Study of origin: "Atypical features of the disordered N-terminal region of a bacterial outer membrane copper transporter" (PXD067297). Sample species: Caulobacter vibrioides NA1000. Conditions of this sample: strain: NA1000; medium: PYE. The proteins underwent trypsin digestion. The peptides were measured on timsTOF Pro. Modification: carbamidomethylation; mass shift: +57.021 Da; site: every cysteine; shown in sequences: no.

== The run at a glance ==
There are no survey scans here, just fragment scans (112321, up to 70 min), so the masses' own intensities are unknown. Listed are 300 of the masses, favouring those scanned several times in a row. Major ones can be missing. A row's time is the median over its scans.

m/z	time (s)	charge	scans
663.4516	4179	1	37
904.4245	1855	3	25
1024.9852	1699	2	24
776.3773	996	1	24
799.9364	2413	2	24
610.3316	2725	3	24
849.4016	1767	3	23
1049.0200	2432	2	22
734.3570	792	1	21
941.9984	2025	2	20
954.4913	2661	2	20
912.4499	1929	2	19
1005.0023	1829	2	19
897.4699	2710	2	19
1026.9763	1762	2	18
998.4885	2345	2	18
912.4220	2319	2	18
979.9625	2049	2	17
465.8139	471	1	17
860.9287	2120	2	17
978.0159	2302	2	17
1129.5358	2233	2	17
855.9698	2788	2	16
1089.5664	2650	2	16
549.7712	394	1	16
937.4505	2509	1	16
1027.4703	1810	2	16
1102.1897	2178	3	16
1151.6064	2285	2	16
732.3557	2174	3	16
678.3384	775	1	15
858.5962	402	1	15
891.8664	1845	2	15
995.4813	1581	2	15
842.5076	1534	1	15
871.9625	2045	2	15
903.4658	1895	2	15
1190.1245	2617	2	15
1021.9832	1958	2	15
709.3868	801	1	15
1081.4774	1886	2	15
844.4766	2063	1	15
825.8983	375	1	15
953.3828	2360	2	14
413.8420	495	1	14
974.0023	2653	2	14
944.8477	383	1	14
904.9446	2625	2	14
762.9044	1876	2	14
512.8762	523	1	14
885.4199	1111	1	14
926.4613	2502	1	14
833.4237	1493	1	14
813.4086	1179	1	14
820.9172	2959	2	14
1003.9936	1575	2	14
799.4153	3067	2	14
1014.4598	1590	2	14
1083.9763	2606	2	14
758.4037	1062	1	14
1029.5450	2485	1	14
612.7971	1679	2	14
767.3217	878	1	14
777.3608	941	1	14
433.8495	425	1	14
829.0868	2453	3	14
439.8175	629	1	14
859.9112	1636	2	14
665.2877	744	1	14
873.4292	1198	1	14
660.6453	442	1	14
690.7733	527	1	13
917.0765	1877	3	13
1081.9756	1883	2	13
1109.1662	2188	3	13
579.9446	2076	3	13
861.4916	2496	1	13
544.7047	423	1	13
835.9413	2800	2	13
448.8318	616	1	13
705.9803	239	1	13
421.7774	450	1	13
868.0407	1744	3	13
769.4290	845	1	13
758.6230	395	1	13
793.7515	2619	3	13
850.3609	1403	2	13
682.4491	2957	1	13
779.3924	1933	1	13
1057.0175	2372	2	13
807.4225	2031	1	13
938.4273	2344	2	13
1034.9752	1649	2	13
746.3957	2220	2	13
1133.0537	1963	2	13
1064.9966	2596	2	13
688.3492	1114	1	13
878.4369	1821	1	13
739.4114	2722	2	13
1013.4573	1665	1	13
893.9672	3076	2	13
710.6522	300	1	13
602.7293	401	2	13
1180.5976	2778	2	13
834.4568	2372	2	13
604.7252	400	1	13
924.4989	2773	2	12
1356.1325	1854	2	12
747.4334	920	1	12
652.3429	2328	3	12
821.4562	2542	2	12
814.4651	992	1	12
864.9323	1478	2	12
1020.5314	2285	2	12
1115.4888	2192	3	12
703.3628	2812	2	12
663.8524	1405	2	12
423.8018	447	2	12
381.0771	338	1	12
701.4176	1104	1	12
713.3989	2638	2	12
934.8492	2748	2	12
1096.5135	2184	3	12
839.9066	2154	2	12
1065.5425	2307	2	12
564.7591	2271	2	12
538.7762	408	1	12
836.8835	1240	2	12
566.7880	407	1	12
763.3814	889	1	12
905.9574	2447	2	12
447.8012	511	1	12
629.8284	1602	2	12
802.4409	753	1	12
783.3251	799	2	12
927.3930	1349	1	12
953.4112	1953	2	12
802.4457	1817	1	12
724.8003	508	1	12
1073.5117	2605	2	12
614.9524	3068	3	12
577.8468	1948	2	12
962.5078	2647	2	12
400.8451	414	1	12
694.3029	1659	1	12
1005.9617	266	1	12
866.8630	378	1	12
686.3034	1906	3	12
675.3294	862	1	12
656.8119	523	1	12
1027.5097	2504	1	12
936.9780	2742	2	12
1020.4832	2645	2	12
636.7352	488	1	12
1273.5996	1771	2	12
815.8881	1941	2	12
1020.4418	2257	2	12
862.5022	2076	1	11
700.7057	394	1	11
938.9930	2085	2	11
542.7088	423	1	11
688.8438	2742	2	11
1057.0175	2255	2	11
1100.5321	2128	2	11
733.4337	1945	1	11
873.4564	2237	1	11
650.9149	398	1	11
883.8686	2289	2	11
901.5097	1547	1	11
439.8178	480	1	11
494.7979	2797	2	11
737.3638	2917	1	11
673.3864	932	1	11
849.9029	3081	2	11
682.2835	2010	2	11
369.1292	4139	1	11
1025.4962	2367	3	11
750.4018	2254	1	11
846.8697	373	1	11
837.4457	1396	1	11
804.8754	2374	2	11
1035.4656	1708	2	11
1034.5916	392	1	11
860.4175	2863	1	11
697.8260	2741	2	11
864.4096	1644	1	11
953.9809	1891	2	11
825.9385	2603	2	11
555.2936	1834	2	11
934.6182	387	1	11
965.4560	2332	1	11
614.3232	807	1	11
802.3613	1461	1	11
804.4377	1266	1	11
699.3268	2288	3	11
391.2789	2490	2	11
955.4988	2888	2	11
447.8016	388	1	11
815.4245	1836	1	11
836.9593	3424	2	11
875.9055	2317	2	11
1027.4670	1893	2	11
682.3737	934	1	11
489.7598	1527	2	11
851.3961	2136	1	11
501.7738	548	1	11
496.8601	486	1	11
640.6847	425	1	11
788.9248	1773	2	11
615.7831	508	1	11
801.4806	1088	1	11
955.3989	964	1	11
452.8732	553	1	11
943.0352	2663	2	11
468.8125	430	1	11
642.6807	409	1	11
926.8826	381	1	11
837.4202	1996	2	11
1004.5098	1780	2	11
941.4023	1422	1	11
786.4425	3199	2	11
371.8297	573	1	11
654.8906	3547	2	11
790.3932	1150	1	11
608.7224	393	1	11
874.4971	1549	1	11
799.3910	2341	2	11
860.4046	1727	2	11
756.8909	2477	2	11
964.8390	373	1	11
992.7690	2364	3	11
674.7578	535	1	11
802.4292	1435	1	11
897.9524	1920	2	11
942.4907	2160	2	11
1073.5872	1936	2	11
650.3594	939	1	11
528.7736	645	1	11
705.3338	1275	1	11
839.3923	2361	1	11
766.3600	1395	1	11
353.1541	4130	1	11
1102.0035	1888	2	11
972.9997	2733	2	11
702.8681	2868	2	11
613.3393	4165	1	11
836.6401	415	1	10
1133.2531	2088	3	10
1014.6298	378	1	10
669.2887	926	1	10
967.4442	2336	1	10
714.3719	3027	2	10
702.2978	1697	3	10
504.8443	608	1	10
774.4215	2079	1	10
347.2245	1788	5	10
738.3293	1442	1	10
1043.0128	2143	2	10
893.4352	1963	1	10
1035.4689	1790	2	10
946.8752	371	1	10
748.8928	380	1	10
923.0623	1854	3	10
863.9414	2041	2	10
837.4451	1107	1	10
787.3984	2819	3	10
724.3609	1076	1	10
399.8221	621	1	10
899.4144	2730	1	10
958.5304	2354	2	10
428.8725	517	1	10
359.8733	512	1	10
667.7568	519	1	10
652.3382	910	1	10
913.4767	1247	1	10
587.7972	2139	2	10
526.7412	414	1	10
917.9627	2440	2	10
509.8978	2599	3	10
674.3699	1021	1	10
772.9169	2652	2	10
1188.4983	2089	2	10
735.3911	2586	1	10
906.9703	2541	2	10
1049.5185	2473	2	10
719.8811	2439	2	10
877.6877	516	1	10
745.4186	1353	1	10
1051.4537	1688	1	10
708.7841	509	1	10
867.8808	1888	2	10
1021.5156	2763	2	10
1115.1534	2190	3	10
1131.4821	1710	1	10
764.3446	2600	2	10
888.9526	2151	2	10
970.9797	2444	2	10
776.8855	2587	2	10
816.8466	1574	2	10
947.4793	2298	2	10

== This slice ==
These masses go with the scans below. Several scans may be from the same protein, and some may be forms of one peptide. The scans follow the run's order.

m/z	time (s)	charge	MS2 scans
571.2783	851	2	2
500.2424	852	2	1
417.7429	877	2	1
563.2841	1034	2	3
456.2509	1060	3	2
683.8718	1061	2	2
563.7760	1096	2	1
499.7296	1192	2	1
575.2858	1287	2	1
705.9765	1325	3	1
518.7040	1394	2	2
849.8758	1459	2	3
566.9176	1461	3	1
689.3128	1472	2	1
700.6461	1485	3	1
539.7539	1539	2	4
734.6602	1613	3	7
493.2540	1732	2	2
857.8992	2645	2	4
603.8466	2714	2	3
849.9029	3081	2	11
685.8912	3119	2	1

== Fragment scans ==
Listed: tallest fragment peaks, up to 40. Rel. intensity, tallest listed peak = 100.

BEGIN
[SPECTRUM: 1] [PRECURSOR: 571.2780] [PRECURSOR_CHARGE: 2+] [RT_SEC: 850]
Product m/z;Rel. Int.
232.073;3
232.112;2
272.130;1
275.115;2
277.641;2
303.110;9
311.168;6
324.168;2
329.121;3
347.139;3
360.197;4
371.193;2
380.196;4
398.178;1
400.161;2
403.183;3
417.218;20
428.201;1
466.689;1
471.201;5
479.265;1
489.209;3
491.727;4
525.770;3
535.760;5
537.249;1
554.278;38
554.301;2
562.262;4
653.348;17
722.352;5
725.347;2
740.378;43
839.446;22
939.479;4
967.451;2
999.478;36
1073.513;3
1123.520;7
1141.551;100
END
Putative peptide: AACVSVHGANR (prob. 0.99)
From: Succinate dehydrogenase flavoprotein subunit (CCNA_03642, A0A0H3CCQ9)
Assigned peaks: 232.073: int AC; 275.115: a3; 277.641: y5 2+; 303.110: b3; 324.168: int SVH; 347.139: int CVS; 360.197: y3; 417.218: y4; 471.201: b5-H2O; 489.209: b5; 491.727: y9-NH3 2+; 535.760: y10 2+; 537.249: y5-NH3; 554.278: y5; 653.348: y6; 725.347: b7; 740.378: y7; 839.446: y8; 967.451: b10; 999.478: y9; 1141.551: p

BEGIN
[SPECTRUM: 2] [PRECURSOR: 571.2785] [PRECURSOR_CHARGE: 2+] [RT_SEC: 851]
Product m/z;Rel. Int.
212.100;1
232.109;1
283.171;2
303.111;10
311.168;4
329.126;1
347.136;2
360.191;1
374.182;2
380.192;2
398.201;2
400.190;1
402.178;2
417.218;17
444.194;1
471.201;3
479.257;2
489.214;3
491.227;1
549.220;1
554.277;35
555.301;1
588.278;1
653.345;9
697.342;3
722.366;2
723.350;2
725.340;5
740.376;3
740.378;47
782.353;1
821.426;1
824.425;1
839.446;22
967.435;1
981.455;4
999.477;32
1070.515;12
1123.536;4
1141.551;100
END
The same precursor as scan 1 and at about the same time. Recurring here: scan 1's b7, b10, y4, y5, y6, y7, y8 and y9.
Putative peptide: AACVSVHGANR (prob. 0.99)
From: Succinate dehydrogenase flavoprotein subunit (CCNA_03642, A0A0H3CCQ9)
Assigned peaks: 303.111: b3; 329.126: int CVS-H2O; 347.136: int CVS; 374.182: a4; 400.190: y4-NH3; 402.178: b4; 417.218: y4; 471.201: b5-H2O; 489.214: b5; 554.277: y5; 588.278: b6; 653.345: y6; 697.342: a7; 722.366: y7-H2O; 723.350: y7-NH3; 725.340: b7; 740.378: y7; 782.353: b8; 821.426: y8-H2O; 839.446: y8; 967.435: b10; 981.455: y9-H2O; 999.477: y9; 1070.515: y10; 1141.551: p

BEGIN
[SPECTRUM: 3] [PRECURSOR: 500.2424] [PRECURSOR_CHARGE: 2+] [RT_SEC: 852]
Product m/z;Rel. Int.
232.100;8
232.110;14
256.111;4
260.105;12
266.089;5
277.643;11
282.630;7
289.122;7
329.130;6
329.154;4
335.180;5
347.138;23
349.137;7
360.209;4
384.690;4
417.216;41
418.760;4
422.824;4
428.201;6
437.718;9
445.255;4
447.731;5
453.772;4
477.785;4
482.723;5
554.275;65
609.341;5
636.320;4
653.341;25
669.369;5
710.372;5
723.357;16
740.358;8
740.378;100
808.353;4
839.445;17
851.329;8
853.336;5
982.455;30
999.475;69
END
Relative to scan 1, the neutral mass is about 142.07 Da lighter. Shared peaks include that scan's y4, y5, y5 2+, y6, y7 and y8. Shifted by that mass: that scan's b5 to 347.138 (b3 here).
Putative peptide: CVSVHGANR (prob. 0.99)
From: Succinate dehydrogenase flavoprotein subunit (CCNA_03642, A0A0H3CCQ9)
Assigned peaks: 232.110: a2; 260.105: b2; 277.643: y5 2+; 329.130: b3-H2O; 347.138: b3; 417.216: y4; 428.201: b4-H2O; 554.275: y5; 636.320: y6-NH3; 653.341: y6; 723.357: y7-NH3; 740.378: y7; 808.353: b8-NH3; 839.445: y8; 999.475: p

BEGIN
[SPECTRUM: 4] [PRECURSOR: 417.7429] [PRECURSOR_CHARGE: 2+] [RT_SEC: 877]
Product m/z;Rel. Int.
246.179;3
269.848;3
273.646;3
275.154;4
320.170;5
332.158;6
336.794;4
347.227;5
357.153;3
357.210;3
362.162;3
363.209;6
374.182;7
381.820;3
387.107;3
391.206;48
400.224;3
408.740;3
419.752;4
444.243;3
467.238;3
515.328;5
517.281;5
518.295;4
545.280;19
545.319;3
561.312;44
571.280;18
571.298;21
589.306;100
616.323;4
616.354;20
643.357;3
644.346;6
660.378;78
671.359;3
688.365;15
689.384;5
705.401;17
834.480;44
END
Putative peptide: RYAPTVK (prob. 0.95)
From: Succinate dehydrogenase flavoprotein subunit (CCNA_03642, A0A0H3CCQ9)
Assigned peaks: 246.179: y2; 320.170: b2; 332.158: int YAP; 347.227: y3; 363.209: a3; 374.182: b3-NH3; 391.206: b3; 408.740: p-H2O 2+; 561.312: a5; 571.298: b5-H2O; 589.306: b5; 660.378: a6; 688.365: b6; 834.480: p

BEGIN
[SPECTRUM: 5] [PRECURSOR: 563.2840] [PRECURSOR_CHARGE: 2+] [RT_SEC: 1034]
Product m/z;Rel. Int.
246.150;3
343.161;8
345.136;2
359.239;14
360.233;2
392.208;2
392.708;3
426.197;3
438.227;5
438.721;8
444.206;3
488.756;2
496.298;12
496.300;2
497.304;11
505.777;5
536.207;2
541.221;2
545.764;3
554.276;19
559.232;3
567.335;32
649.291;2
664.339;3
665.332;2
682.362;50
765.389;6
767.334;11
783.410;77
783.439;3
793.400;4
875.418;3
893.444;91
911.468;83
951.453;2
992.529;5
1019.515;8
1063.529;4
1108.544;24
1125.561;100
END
Putative peptide: DVQTDAHLAR (prob. 0.99)
From: Succinate dehydrogenase flavoprotein subunit (CCNA_03642, A0A0H3CCQ9)
Assigned peaks: 343.161: b3; 359.239: y3; 392.208: y7 2+; 426.197: b4-H2O; 444.206: b4; 496.298: y4; 505.777: y9 2+; 541.221: b5-H2O; 554.276: p-H2O 2+; 559.232: b5; 567.335: y5; 665.332: y6-NH3; 682.362: y6; 767.334: b7; 783.410: y7; 911.468: y8; 951.453: b9; 992.529: y9-H2O; 1125.561: p

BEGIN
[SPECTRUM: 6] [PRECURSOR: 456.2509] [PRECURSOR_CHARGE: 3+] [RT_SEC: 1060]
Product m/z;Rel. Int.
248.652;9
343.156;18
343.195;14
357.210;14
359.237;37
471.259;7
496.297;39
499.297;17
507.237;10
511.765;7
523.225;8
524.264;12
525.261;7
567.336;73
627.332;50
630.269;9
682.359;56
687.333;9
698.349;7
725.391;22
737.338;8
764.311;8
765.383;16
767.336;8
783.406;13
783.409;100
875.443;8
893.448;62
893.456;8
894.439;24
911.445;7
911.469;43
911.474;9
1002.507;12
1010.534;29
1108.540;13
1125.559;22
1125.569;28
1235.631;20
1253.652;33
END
Relative to scan 5, this peptide measures about 241.18 Da heavier. Recurring here: that scan's y3, y4, y5, y6, y7 and y8.
Putative peptide: LKDVQTDAHLAR (prob. 0.99)
From: Succinate dehydrogenase flavoprotein subunit (CCNA_03642, A0A0H3CCQ9)
Assigned peaks: 248.652: y4 2+; 343.195: b6 2+; 357.210: b3; 359.237: y3; 496.297: y4; 567.336: y5; 627.332: y11 2+; 682.359: y6; 783.409: y7; 893.456: y8-H2O; 894.439: y8-NH3; 911.469: y8; 1010.534: y9; 1108.540: y10-NH3; 1125.569: y10; 1235.631: y11-H2O; 1253.652: y11

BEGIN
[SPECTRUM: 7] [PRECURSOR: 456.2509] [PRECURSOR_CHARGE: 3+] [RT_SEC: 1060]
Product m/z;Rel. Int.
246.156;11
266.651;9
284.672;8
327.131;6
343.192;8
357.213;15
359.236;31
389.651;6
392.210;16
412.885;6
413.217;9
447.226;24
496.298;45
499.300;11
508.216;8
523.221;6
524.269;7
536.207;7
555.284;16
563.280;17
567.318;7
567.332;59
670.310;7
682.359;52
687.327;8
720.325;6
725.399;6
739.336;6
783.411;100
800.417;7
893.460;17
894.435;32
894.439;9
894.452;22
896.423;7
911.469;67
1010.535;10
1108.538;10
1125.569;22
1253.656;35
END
Same precursor as scan 6 and at about the same time. Shared peaks include that scan's y4, y5, y6, y7, y8, y9, y10 and y11.
Putative peptide: LKDVQTDAHLAR (prob. 0.99)
From: Succinate dehydrogenase flavoprotein subunit (CCNA_03642, A0A0H3CCQ9)
Assigned peaks: 246.156: y2; 343.192: b6 2+; 357.213: b3; 359.236: y3; 392.210: y7 2+; 447.226: y8-H2O 2+; 496.298: y4; 563.280: y10 2+; 567.318: b5-NH3; 567.332: y5; 682.359: y6; 783.411: y7; 800.417: b7; 893.460: y8-H2O; 894.439: y8-NH3; 911.469: y8; 1010.535: y9; 1108.538: y10-NH3; 1125.569: y10; 1253.656: y11

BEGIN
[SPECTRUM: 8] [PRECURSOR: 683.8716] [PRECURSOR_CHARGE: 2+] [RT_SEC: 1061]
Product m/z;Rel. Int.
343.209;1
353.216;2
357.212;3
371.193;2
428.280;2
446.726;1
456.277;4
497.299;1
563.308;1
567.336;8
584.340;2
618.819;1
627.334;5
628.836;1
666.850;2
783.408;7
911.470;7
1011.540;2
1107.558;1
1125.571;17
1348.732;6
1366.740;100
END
Same neutral mass as scan 6, in a different charge state and at about the same time. Recurring here: scan 6's b3, y5, y7, y8, y10 and y11 2+.
Putative peptide: LKDVQTDAHLAR (prob. 0.99)
From: Succinate dehydrogenase flavoprotein subunit (CCNA_03642, A0A0H3CCQ9)
Assigned peaks: 357.212: b3; 456.277: b4; 567.336: y5; 584.340: b5; 618.819: y11-NH3 2+; 627.334: y11 2+; 783.408: y7; 911.470: y8; 1107.558: y10-H2O; 1125.571: y10; 1366.740: p

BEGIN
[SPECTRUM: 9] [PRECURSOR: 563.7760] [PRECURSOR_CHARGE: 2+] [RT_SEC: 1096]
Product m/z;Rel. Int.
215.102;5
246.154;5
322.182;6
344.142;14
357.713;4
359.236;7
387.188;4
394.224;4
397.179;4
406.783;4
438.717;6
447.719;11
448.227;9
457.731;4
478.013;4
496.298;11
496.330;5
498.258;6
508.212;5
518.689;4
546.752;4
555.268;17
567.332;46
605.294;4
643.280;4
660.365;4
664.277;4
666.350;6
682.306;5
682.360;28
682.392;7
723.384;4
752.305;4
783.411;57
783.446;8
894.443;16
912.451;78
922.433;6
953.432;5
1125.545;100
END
Against scan 5, the neutral mass is about 0.98 Da heavier. The peaks in common include scan 5's y3, y4, y5, y6 and y7. Shifted by that mass: scan 5's b3 to 344.142, y8 to 912.451.
Putative peptide: DVQ(deam)TDAHLAR (prob. 0.99)
From: Succinate dehydrogenase flavoprotein subunit (CCNA_03642, A0A0H3CCQ9)
Assigned peaks: 215.102: b2; 246.154: y2; 344.142: b3; 359.236: y3; 447.719: y8-H2O 2+; 496.298: y4; 555.268: p-NH3 2+; 567.332: y5; 682.360: y6; 783.411: y7; 894.443: y8-H2O; 912.451: y8

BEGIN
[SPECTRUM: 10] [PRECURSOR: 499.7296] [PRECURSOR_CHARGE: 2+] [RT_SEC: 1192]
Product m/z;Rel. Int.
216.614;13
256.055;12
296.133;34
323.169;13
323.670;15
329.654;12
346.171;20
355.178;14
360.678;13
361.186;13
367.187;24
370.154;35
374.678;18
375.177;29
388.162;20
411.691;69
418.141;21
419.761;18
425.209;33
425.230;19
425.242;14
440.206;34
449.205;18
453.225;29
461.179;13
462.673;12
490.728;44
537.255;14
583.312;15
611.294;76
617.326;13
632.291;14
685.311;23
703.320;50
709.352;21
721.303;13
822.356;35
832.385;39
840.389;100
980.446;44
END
Putative peptide: TGHAMLHTM (prob. 0.99)
From: Succinate dehydrogenase flavoprotein subunit (CCNA_03642, A0A0H3CCQ9)
Assigned peaks: 296.133: b3; 370.154: y3-H2O; 374.678: b7 2+; 388.162: y3; 411.691: y7-H2O 2+; 425.209: b8 2+; 440.206: y8-H2O 2+; 449.205: y8 2+; 453.225: int HAML; 490.728: p-H2O 2+; 611.294: b6; 632.291: y5; 685.311: y6-H2O; 703.320: y6; 822.356: y7-H2O; 840.389: y7

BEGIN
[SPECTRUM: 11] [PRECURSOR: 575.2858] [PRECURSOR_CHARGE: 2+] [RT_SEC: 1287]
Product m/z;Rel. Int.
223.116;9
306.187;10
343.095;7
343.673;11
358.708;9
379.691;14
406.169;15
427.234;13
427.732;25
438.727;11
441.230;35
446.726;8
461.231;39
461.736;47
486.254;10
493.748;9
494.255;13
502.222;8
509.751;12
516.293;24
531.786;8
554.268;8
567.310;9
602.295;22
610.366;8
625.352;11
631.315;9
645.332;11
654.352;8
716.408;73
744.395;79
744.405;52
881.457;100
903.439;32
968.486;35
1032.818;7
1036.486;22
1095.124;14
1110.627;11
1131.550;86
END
Putative peptide: IDYRPVHSY (prob. 0.99)
From: Succinate dehydrogenase flavoprotein subunit (CCNA_03642, A0A0H3CCQ9)
Assigned peaks: 406.169: y3; 441.230: b7 2+; 461.231: y7 2+; 516.293: int YRPV; 602.295: y5; 645.332: b5; 716.408: a6; 744.405: b6; 881.457: b7; 903.439: y7-H2O; 968.486: b8; 1036.486: y8

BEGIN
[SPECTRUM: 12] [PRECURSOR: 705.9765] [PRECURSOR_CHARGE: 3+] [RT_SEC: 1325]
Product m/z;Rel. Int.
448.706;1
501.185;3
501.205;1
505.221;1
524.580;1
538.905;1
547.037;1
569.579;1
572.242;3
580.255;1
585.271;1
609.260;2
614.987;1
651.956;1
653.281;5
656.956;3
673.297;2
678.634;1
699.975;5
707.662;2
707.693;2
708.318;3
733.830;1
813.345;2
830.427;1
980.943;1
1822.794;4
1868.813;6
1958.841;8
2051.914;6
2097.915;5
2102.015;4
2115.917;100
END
Putative peptide: TGHAM(ox)LHTMYGQSLAHDTE (prob. 0.30) or TGHAMLHTM(ox)YGQSLAHDTE (prob. 0.30)
The site of the modification is ambiguous.
From: Succinate dehydrogenase flavoprotein subunit (CCNA_03642, A0A0H3CCQ9), if the peptide is right
Assigned peaks, taking the likeliest candidate: 501.185: y4; 572.242: y5; 580.255: b10 2+; 699.975: p-H2O 3+; 2115.917: p

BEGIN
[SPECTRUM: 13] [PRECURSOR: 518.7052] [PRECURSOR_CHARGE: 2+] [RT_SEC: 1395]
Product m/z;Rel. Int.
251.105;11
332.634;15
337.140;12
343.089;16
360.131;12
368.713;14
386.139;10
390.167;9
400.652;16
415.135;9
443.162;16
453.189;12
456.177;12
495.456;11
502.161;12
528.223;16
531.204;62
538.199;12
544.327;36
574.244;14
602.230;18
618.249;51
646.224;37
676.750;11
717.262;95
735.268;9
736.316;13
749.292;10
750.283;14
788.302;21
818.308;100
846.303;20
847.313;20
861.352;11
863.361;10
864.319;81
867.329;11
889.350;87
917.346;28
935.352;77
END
Putative peptide: TADMHFDAE (prob. 0.99)
From: S-adenosylmethionine-dependent methyltransferase (CCNA_00065, A0A0H3C5V4)
Assigned peaks: 400.652: b7-H2O 2+; 531.204: int DMHF; 538.199: b5-H2O; 618.249: y5; 749.292: y6; 818.308: b7; 846.303: y7-H2O; 847.313: y7-H2O 13C; 861.352: a8; 864.319: y7; 889.350: b8; 917.346: y8-H2O; 935.352: y8

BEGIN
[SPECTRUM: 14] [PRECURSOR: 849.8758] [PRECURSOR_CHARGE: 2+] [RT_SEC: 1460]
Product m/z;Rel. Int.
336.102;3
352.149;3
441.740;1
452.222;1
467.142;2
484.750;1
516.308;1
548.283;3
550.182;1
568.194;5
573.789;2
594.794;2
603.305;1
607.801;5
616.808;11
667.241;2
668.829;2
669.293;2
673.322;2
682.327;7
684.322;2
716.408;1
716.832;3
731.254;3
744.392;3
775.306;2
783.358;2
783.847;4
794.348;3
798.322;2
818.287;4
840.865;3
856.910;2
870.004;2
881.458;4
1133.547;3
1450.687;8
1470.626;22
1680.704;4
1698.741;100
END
Putative peptide: IDYRPVHSYTMSDD (prob. 0.99)
From: Succinate dehydrogenase flavoprotein subunit (CCNA_03642, A0A0H3CCQ9)
Assigned peaks: 336.102: y3; 352.149: int SYT; 467.142: y4; 484.750: b8 2+; 548.283: b4; 550.182: y5-H2O; 568.194: y5; 607.801: b10-H2O 2+; 616.808: b10 2+; 673.322: b11-H2O 2+; 682.327: b11 2+; 716.408: a6; 716.832: b12-H2O 2+; 731.254: y6; 744.392: b6; 783.358: b13 2+; 818.287: y7; 840.865: p-H2O 2+; 881.458: b7; 1450.687: b12; 1470.626: y12; 1698.741: p

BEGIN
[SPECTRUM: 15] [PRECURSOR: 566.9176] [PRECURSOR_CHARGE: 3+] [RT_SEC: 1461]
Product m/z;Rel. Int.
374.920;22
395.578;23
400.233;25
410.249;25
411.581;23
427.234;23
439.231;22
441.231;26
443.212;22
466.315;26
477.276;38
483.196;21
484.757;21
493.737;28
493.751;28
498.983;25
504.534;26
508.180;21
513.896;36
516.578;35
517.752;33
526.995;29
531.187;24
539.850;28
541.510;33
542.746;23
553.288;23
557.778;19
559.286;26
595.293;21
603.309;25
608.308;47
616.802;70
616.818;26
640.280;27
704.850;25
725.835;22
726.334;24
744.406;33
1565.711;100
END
Same neutral mass as scan 14, at another charge and at about the same time. Shared peaks include scan 14's b6, b8 2+ and b10 2+.
Putative peptide: IDYRPVHSYTMSDD (prob. 0.65)
From: Succinate dehydrogenase flavoprotein subunit (CCNA_03642, A0A0H3CCQ9), if the peptide is right
Assigned peaks: 441.231: b7 2+; 484.757: b8 2+; 557.778: b9-NH3 2+; 616.802: b10 2+; 725.835: b12 2+; 726.334: b12 2+ 13C; 744.406: b6; 1565.711: b13

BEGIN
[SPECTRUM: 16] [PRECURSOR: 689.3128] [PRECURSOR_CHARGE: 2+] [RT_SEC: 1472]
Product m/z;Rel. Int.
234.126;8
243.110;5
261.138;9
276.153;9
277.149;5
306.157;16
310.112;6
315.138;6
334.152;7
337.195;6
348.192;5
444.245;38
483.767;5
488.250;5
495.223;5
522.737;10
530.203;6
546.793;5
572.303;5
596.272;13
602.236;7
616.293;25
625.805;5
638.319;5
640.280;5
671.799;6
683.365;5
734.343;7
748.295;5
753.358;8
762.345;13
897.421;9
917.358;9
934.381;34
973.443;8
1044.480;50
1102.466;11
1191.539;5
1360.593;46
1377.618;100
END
Putative peptide: WFDEALNPEEK (prob. 0.95)
From: S-adenosylmethionine-dependent methyltransferase (CCNA_00065, A0A0H3C5V4)
Assigned peaks: 276.153: y2; 306.157: a2; 334.152: b2; 522.737: y9 2+; 596.272: y10 2+; 616.293: y5; 734.343: a6; 762.345: b6; 973.443: b8; 1044.480: y9; 1102.466: b9; 1191.539: y10; 1377.618: p

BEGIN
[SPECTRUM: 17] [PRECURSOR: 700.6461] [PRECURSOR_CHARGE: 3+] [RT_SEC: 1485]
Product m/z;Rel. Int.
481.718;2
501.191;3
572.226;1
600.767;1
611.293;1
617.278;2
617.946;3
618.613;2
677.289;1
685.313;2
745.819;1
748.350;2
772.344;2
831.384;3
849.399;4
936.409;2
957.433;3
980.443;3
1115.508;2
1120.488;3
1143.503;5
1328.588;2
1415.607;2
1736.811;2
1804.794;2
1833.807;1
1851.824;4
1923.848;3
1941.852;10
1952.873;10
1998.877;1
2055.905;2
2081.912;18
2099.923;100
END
Against scan 10, this peptide measures about 1101.47 Da heavier. The peaks in common include scan 10's b6. Moved by the same mass: that scan's y6 to 1804.794 (y16 here), y7 to 1941.852 (y17 here).
Putative peptide: TGHAMLHTMYGQSLAHDTE (prob. 0.99)
From: Succinate dehydrogenase flavoprotein subunit (CCNA_03642, A0A0H3CCQ9)
Assigned peaks: 481.718: b9-H2O 2+; 501.191: y4; 572.226: y5; 600.767: b11 2+; 611.293: b6; 685.313: y6; 748.350: b7; 772.344: y7; 831.384: b8-H2O; 849.399: b8; 957.433: y9; 980.443: b9; 1115.508: a10; 1120.488: y10; 1143.503: b10; 1328.588: b12; 1415.607: b13; 1736.811: b16; 1804.794: y16; 1833.807: b17-H2O; 1851.824: b17; 1923.848: y17-H2O; 1941.852: y17; 1952.873: b18; 1998.877: y18; 2099.923: p

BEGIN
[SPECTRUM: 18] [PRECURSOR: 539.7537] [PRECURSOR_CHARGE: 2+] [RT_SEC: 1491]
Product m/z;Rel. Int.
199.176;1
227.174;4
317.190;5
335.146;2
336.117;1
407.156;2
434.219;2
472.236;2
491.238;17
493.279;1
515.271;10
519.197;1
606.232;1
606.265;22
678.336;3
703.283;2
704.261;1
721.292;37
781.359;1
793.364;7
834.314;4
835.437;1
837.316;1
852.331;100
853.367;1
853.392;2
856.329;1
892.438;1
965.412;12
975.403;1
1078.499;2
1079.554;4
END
Putative peptide: LIMDDGVCR (prob. 0.99)
From: Succinate dehydrogenase flavoprotein subunit (CCNA_03642, A0A0H3CCQ9)
Assigned peaks: 227.174: b2; 335.146: y2; 434.219: y3; 491.238: y4; 606.265: y5; 703.283: y6-H2O; 704.261: y6-NH3; 721.292: y6; 834.314: y7-H2O; 852.331: y7; 965.412: y8; 1078.499: p

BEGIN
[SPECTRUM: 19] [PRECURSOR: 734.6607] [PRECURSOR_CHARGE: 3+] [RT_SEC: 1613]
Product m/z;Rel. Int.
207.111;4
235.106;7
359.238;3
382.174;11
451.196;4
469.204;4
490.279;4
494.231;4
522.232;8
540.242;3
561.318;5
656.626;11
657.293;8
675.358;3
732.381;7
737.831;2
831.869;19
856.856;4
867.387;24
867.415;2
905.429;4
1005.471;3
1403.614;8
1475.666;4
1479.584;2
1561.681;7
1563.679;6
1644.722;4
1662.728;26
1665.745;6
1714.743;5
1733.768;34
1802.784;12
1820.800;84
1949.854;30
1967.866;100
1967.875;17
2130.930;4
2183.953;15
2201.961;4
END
Putative peptide: AYFSATSAHTCTGDGNAMALR (prob. 0.99)
From: Succinate dehydrogenase flavoprotein subunit (CCNA_03642, A0A0H3CCQ9)
Assigned peaks: 207.111: a2; 235.106: b2; 359.238: y3; 382.174: b3; 451.196: b4-H2O; 469.204: b4; 490.279: y4; 494.231: y10-H2O 2+; 522.232: b5-H2O; 540.242: b5; 561.318: y5; 656.626: y19 3+; 675.358: y6; 732.381: y7; 737.831: y14 2+; 831.869: y16 2+; 856.856: b17 2+; 867.387: y17 2+; 1005.471: y10; 1403.614: y13; 1561.681: y15; 1644.722: y16-H2O; 1662.728: y16; 1733.768: y17; 1802.784: y18-H2O; 1820.800: y18; 1949.854: y19-H2O; 1967.866: y19; 2130.930: y20; 2201.961: p

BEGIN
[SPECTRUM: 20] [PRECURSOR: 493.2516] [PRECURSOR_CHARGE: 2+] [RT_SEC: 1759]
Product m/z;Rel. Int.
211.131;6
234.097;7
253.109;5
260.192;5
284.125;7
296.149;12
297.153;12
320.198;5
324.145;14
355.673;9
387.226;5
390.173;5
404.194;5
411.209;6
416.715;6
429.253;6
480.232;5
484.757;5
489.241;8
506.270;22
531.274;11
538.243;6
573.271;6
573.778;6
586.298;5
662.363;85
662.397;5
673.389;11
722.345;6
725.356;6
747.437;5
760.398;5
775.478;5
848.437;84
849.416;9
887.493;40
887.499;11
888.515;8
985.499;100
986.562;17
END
Putative peptide: HWGVPFSR (prob. 0.60)
From: Succinate dehydrogenase flavoprotein subunit (CCNA_03642, A0A0H3CCQ9), if the peptide is right
Assigned peaks: 296.149: a2; 324.145: b2; 480.232: b4; 489.241: y4-NH3; 506.270: y4; 662.363: y6; 848.437: y7; 985.499: p

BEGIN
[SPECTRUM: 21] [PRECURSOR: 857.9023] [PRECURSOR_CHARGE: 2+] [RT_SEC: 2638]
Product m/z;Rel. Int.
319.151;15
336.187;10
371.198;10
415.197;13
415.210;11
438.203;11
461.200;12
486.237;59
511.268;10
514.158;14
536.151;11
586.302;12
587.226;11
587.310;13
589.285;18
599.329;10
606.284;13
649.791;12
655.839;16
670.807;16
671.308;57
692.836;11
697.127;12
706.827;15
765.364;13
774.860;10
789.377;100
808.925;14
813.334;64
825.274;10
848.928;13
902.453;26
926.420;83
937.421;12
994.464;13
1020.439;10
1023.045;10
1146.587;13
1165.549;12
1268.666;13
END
Putative peptide: SGDNPDQVIPGLM(ox)AVGE (prob. 0.55)
From: Succinate dehydrogenase flavoprotein subunit (CCNA_03642, A0A0H3CCQ9), if the peptide is right
Assigned peaks: 486.237: int PGLM(ox)A; 789.377: y8; 813.334: b8; 902.453: y9; 926.420: b9

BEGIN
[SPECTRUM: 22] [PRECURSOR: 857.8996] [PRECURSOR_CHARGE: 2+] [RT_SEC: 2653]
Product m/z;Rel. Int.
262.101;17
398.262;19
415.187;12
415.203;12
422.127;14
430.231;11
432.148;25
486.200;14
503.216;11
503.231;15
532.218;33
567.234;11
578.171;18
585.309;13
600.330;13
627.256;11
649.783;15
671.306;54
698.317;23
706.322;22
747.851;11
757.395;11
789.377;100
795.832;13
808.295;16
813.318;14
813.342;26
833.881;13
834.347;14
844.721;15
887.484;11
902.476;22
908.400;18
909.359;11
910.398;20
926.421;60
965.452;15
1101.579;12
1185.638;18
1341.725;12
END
Putative peptide: SGDNPDQVIPGLM(ox)AVGE (prob. 0.60)
From: Succinate dehydrogenase flavoprotein subunit (CCNA_03642, A0A0H3CCQ9), if the peptide is right
Assigned peaks: 415.203: int PGLM(ox); 585.309: int PGLM(ox)AV; 789.377: y8; 813.342: b8; 902.476: y9; 908.400: b9-H2O; 926.421: b9

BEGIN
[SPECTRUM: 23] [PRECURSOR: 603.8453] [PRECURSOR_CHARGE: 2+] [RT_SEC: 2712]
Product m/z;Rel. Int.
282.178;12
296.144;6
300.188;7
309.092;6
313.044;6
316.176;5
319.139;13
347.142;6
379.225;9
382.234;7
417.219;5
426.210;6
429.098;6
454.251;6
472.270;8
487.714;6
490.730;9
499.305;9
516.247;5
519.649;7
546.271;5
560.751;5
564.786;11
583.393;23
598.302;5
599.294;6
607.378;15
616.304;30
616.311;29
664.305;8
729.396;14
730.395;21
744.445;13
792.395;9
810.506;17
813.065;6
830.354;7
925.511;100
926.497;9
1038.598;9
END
Putative peptide: APIPVLPTVHY (prob. 0.99)
From: Succinate dehydrogenase flavoprotein subunit (CCNA_03642, A0A0H3CCQ9)
Assigned peaks: 282.178: b3; 319.139: y2; 454.251: y8-H2O 2+; 598.302: y5-H2O; 607.378: int PVLPTV; 616.311: y5; 729.396: y6; 925.511: y8; 1038.598: y9

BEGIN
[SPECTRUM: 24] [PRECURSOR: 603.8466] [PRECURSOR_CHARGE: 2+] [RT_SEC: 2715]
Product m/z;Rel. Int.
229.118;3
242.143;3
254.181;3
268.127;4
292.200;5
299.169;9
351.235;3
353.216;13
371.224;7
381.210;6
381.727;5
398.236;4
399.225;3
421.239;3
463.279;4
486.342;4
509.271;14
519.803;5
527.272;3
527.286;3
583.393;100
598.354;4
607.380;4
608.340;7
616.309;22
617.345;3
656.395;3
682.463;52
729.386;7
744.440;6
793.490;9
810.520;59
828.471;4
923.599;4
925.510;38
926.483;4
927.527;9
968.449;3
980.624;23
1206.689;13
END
The same precursor as scan 23 and at about the same time. Shared peaks include that scan's y5, y6 and y8.
Putative peptide: APIPVLPTVHY (prob. 0.99)
From: Succinate dehydrogenase flavoprotein subunit (CCNA_03642, A0A0H3CCQ9)
Assigned peaks: 519.803: y9 2+; 616.309: y5; 729.386: y6; 828.471: y7; 925.510: y8; 1206.689: p

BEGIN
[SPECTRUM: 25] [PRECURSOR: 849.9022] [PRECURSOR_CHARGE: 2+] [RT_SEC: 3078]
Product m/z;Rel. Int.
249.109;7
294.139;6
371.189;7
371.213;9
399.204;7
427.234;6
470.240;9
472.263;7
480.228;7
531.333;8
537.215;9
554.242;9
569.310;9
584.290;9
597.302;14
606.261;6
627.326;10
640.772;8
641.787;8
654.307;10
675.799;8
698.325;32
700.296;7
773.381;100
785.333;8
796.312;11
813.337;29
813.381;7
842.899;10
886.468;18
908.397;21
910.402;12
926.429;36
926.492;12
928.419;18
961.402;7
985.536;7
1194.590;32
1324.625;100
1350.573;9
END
Putative peptide: SGDNPDQVIPGLMAVGE (prob. 0.90)
From: Succinate dehydrogenase flavoprotein subunit (CCNA_03642, A0A0H3CCQ9)
Assigned peaks: 399.204: int PGLM; 470.240: int PGLMA; 569.310: int PGLMAV; 773.381: y8; 796.312: b8-NH3; 813.337: b8; 886.468: y9; 908.397: b9-H2O; 926.429: b9; 985.536: y10; 1324.625: b13

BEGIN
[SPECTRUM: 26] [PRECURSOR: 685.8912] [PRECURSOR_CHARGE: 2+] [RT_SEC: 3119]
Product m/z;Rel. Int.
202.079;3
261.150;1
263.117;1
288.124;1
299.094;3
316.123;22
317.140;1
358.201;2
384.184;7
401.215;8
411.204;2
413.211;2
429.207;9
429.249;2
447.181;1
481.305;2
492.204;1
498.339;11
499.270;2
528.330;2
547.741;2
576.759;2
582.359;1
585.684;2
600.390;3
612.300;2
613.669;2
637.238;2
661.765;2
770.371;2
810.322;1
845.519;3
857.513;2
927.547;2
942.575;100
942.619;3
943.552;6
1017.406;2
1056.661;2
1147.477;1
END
Putative peptide: SNNIPFVTPLLR (prob. 0.90)
From: S-adenosylmethionine-dependent methyltransferase (CCNA_00065, A0A0H3C5V4)
Assigned peaks: 202.079: b2; 288.124: a3; 299.094: b3-NH3; 316.123: b3; 429.207: b4; 481.305: y4-NH3; 498.339: y4; 528.330: y9 2+; 582.359: y5-NH3; 845.519: y7; 942.575: y8

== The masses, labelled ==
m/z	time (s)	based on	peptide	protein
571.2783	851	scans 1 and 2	AACVSVHGANR	Succinate dehydrogenase flavoprotein subunit (A0A0H3CCQ9)
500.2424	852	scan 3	CVSVHGANR	Succinate dehydrogenase flavoprotein subunit (A0A0H3CCQ9)
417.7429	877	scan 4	RYAPTVK	Succinate dehydrogenase flavoprotein subunit (A0A0H3CCQ9)
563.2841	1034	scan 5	DVQTDAHLAR	Succinate dehydrogenase flavoprotein subunit (A0A0H3CCQ9)
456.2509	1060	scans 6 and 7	LKDVQTDAHLAR	Succinate dehydrogenase flavoprotein subunit (A0A0H3CCQ9)
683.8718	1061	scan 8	LKDVQTDAHLAR	Succinate dehydrogenase flavoprotein subunit (A0A0H3CCQ9)
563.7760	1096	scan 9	DVQ(deam)TDAHLAR	Succinate dehydrogenase flavoprotein subunit (A0A0H3CCQ9)
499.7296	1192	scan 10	TGHAMLHTM	Succinate dehydrogenase flavoprotein subunit (A0A0H3CCQ9)
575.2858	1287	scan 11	IDYRPVHSY	Succinate dehydrogenase flavoprotein subunit (A0A0H3CCQ9)
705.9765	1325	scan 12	TGHAM(ox)LHTMYGQSLAHDTE (only a guess)	Succinate dehydrogenase flavoprotein subunit (A0A0H3CCQ9), if the peptide is right
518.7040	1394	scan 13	TADMHFDAE	S-adenosylmethionine-dependent methyltransferase (A0A0H3C5V4)
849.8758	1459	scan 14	IDYRPVHSYTMSDD	Succinate dehydrogenase flavoprotein subunit (A0A0H3CCQ9)
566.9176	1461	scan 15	IDYRPVHSYTMSDD (uncertain)	Succinate dehydrogenase flavoprotein subunit (A0A0H3CCQ9), if the peptide is right
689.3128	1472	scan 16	WFDEALNPEEK	S-adenosylmethionine-dependent methyltransferase (A0A0H3C5V4)
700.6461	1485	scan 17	TGHAMLHTMYGQSLAHDTE	Succinate dehydrogenase flavoprotein subunit (A0A0H3CCQ9)
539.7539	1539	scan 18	LIMDDGVCR	Succinate dehydrogenase flavoprotein subunit (A0A0H3CCQ9)
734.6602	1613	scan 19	AYFSATSAHTCTGDGNAMALR	Succinate dehydrogenase flavoprotein subunit (A0A0H3CCQ9)
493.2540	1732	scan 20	HWGVPFSR (uncertain)	Succinate dehydrogenase flavoprotein subunit (A0A0H3CCQ9), if the peptide is right
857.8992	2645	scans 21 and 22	SGDNPDQVIPGLM(ox)AVGE (uncertain)	Succinate dehydrogenase flavoprotein subunit (A0A0H3CCQ9), if the peptide is right
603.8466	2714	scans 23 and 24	APIPVLPTVHY	Succinate dehydrogenase flavoprotein subunit (A0A0H3CCQ9)
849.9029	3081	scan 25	SGDNPDQVIPGLMAVGE	Succinate dehydrogenase flavoprotein subunit (A0A0H3CCQ9)
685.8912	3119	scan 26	SNNIPFVTPLLR	S-adenosylmethionine-dependent methyltransferase (A0A0H3C5V4)

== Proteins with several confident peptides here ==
- Scans 1, 2, 3, 4, 5, 6, 7, 8, 9, 10, 11, 14, 17, 18, 19, 23, 24 and 25: 13 peptides of Succinate dehydrogenase flavoprotein subunit (CCNA_03642, A0A0H3CCQ9). These scans cover residues 144-162, 172-180, 210-230, 277-283, 346-356, 373-400, 433-444 and 571-584 of its 595 residues. Scans 12, 15, 20, 21 and 22 may belong here too.
- Scans 13, 16 and 26: 3 peptides of S-adenosylmethionine-dependent methyltransferase (CCNA_00065, A0A0H3C5V4). These scans cover residues 2-10, 69-80 and 124-134 of its 257 residues.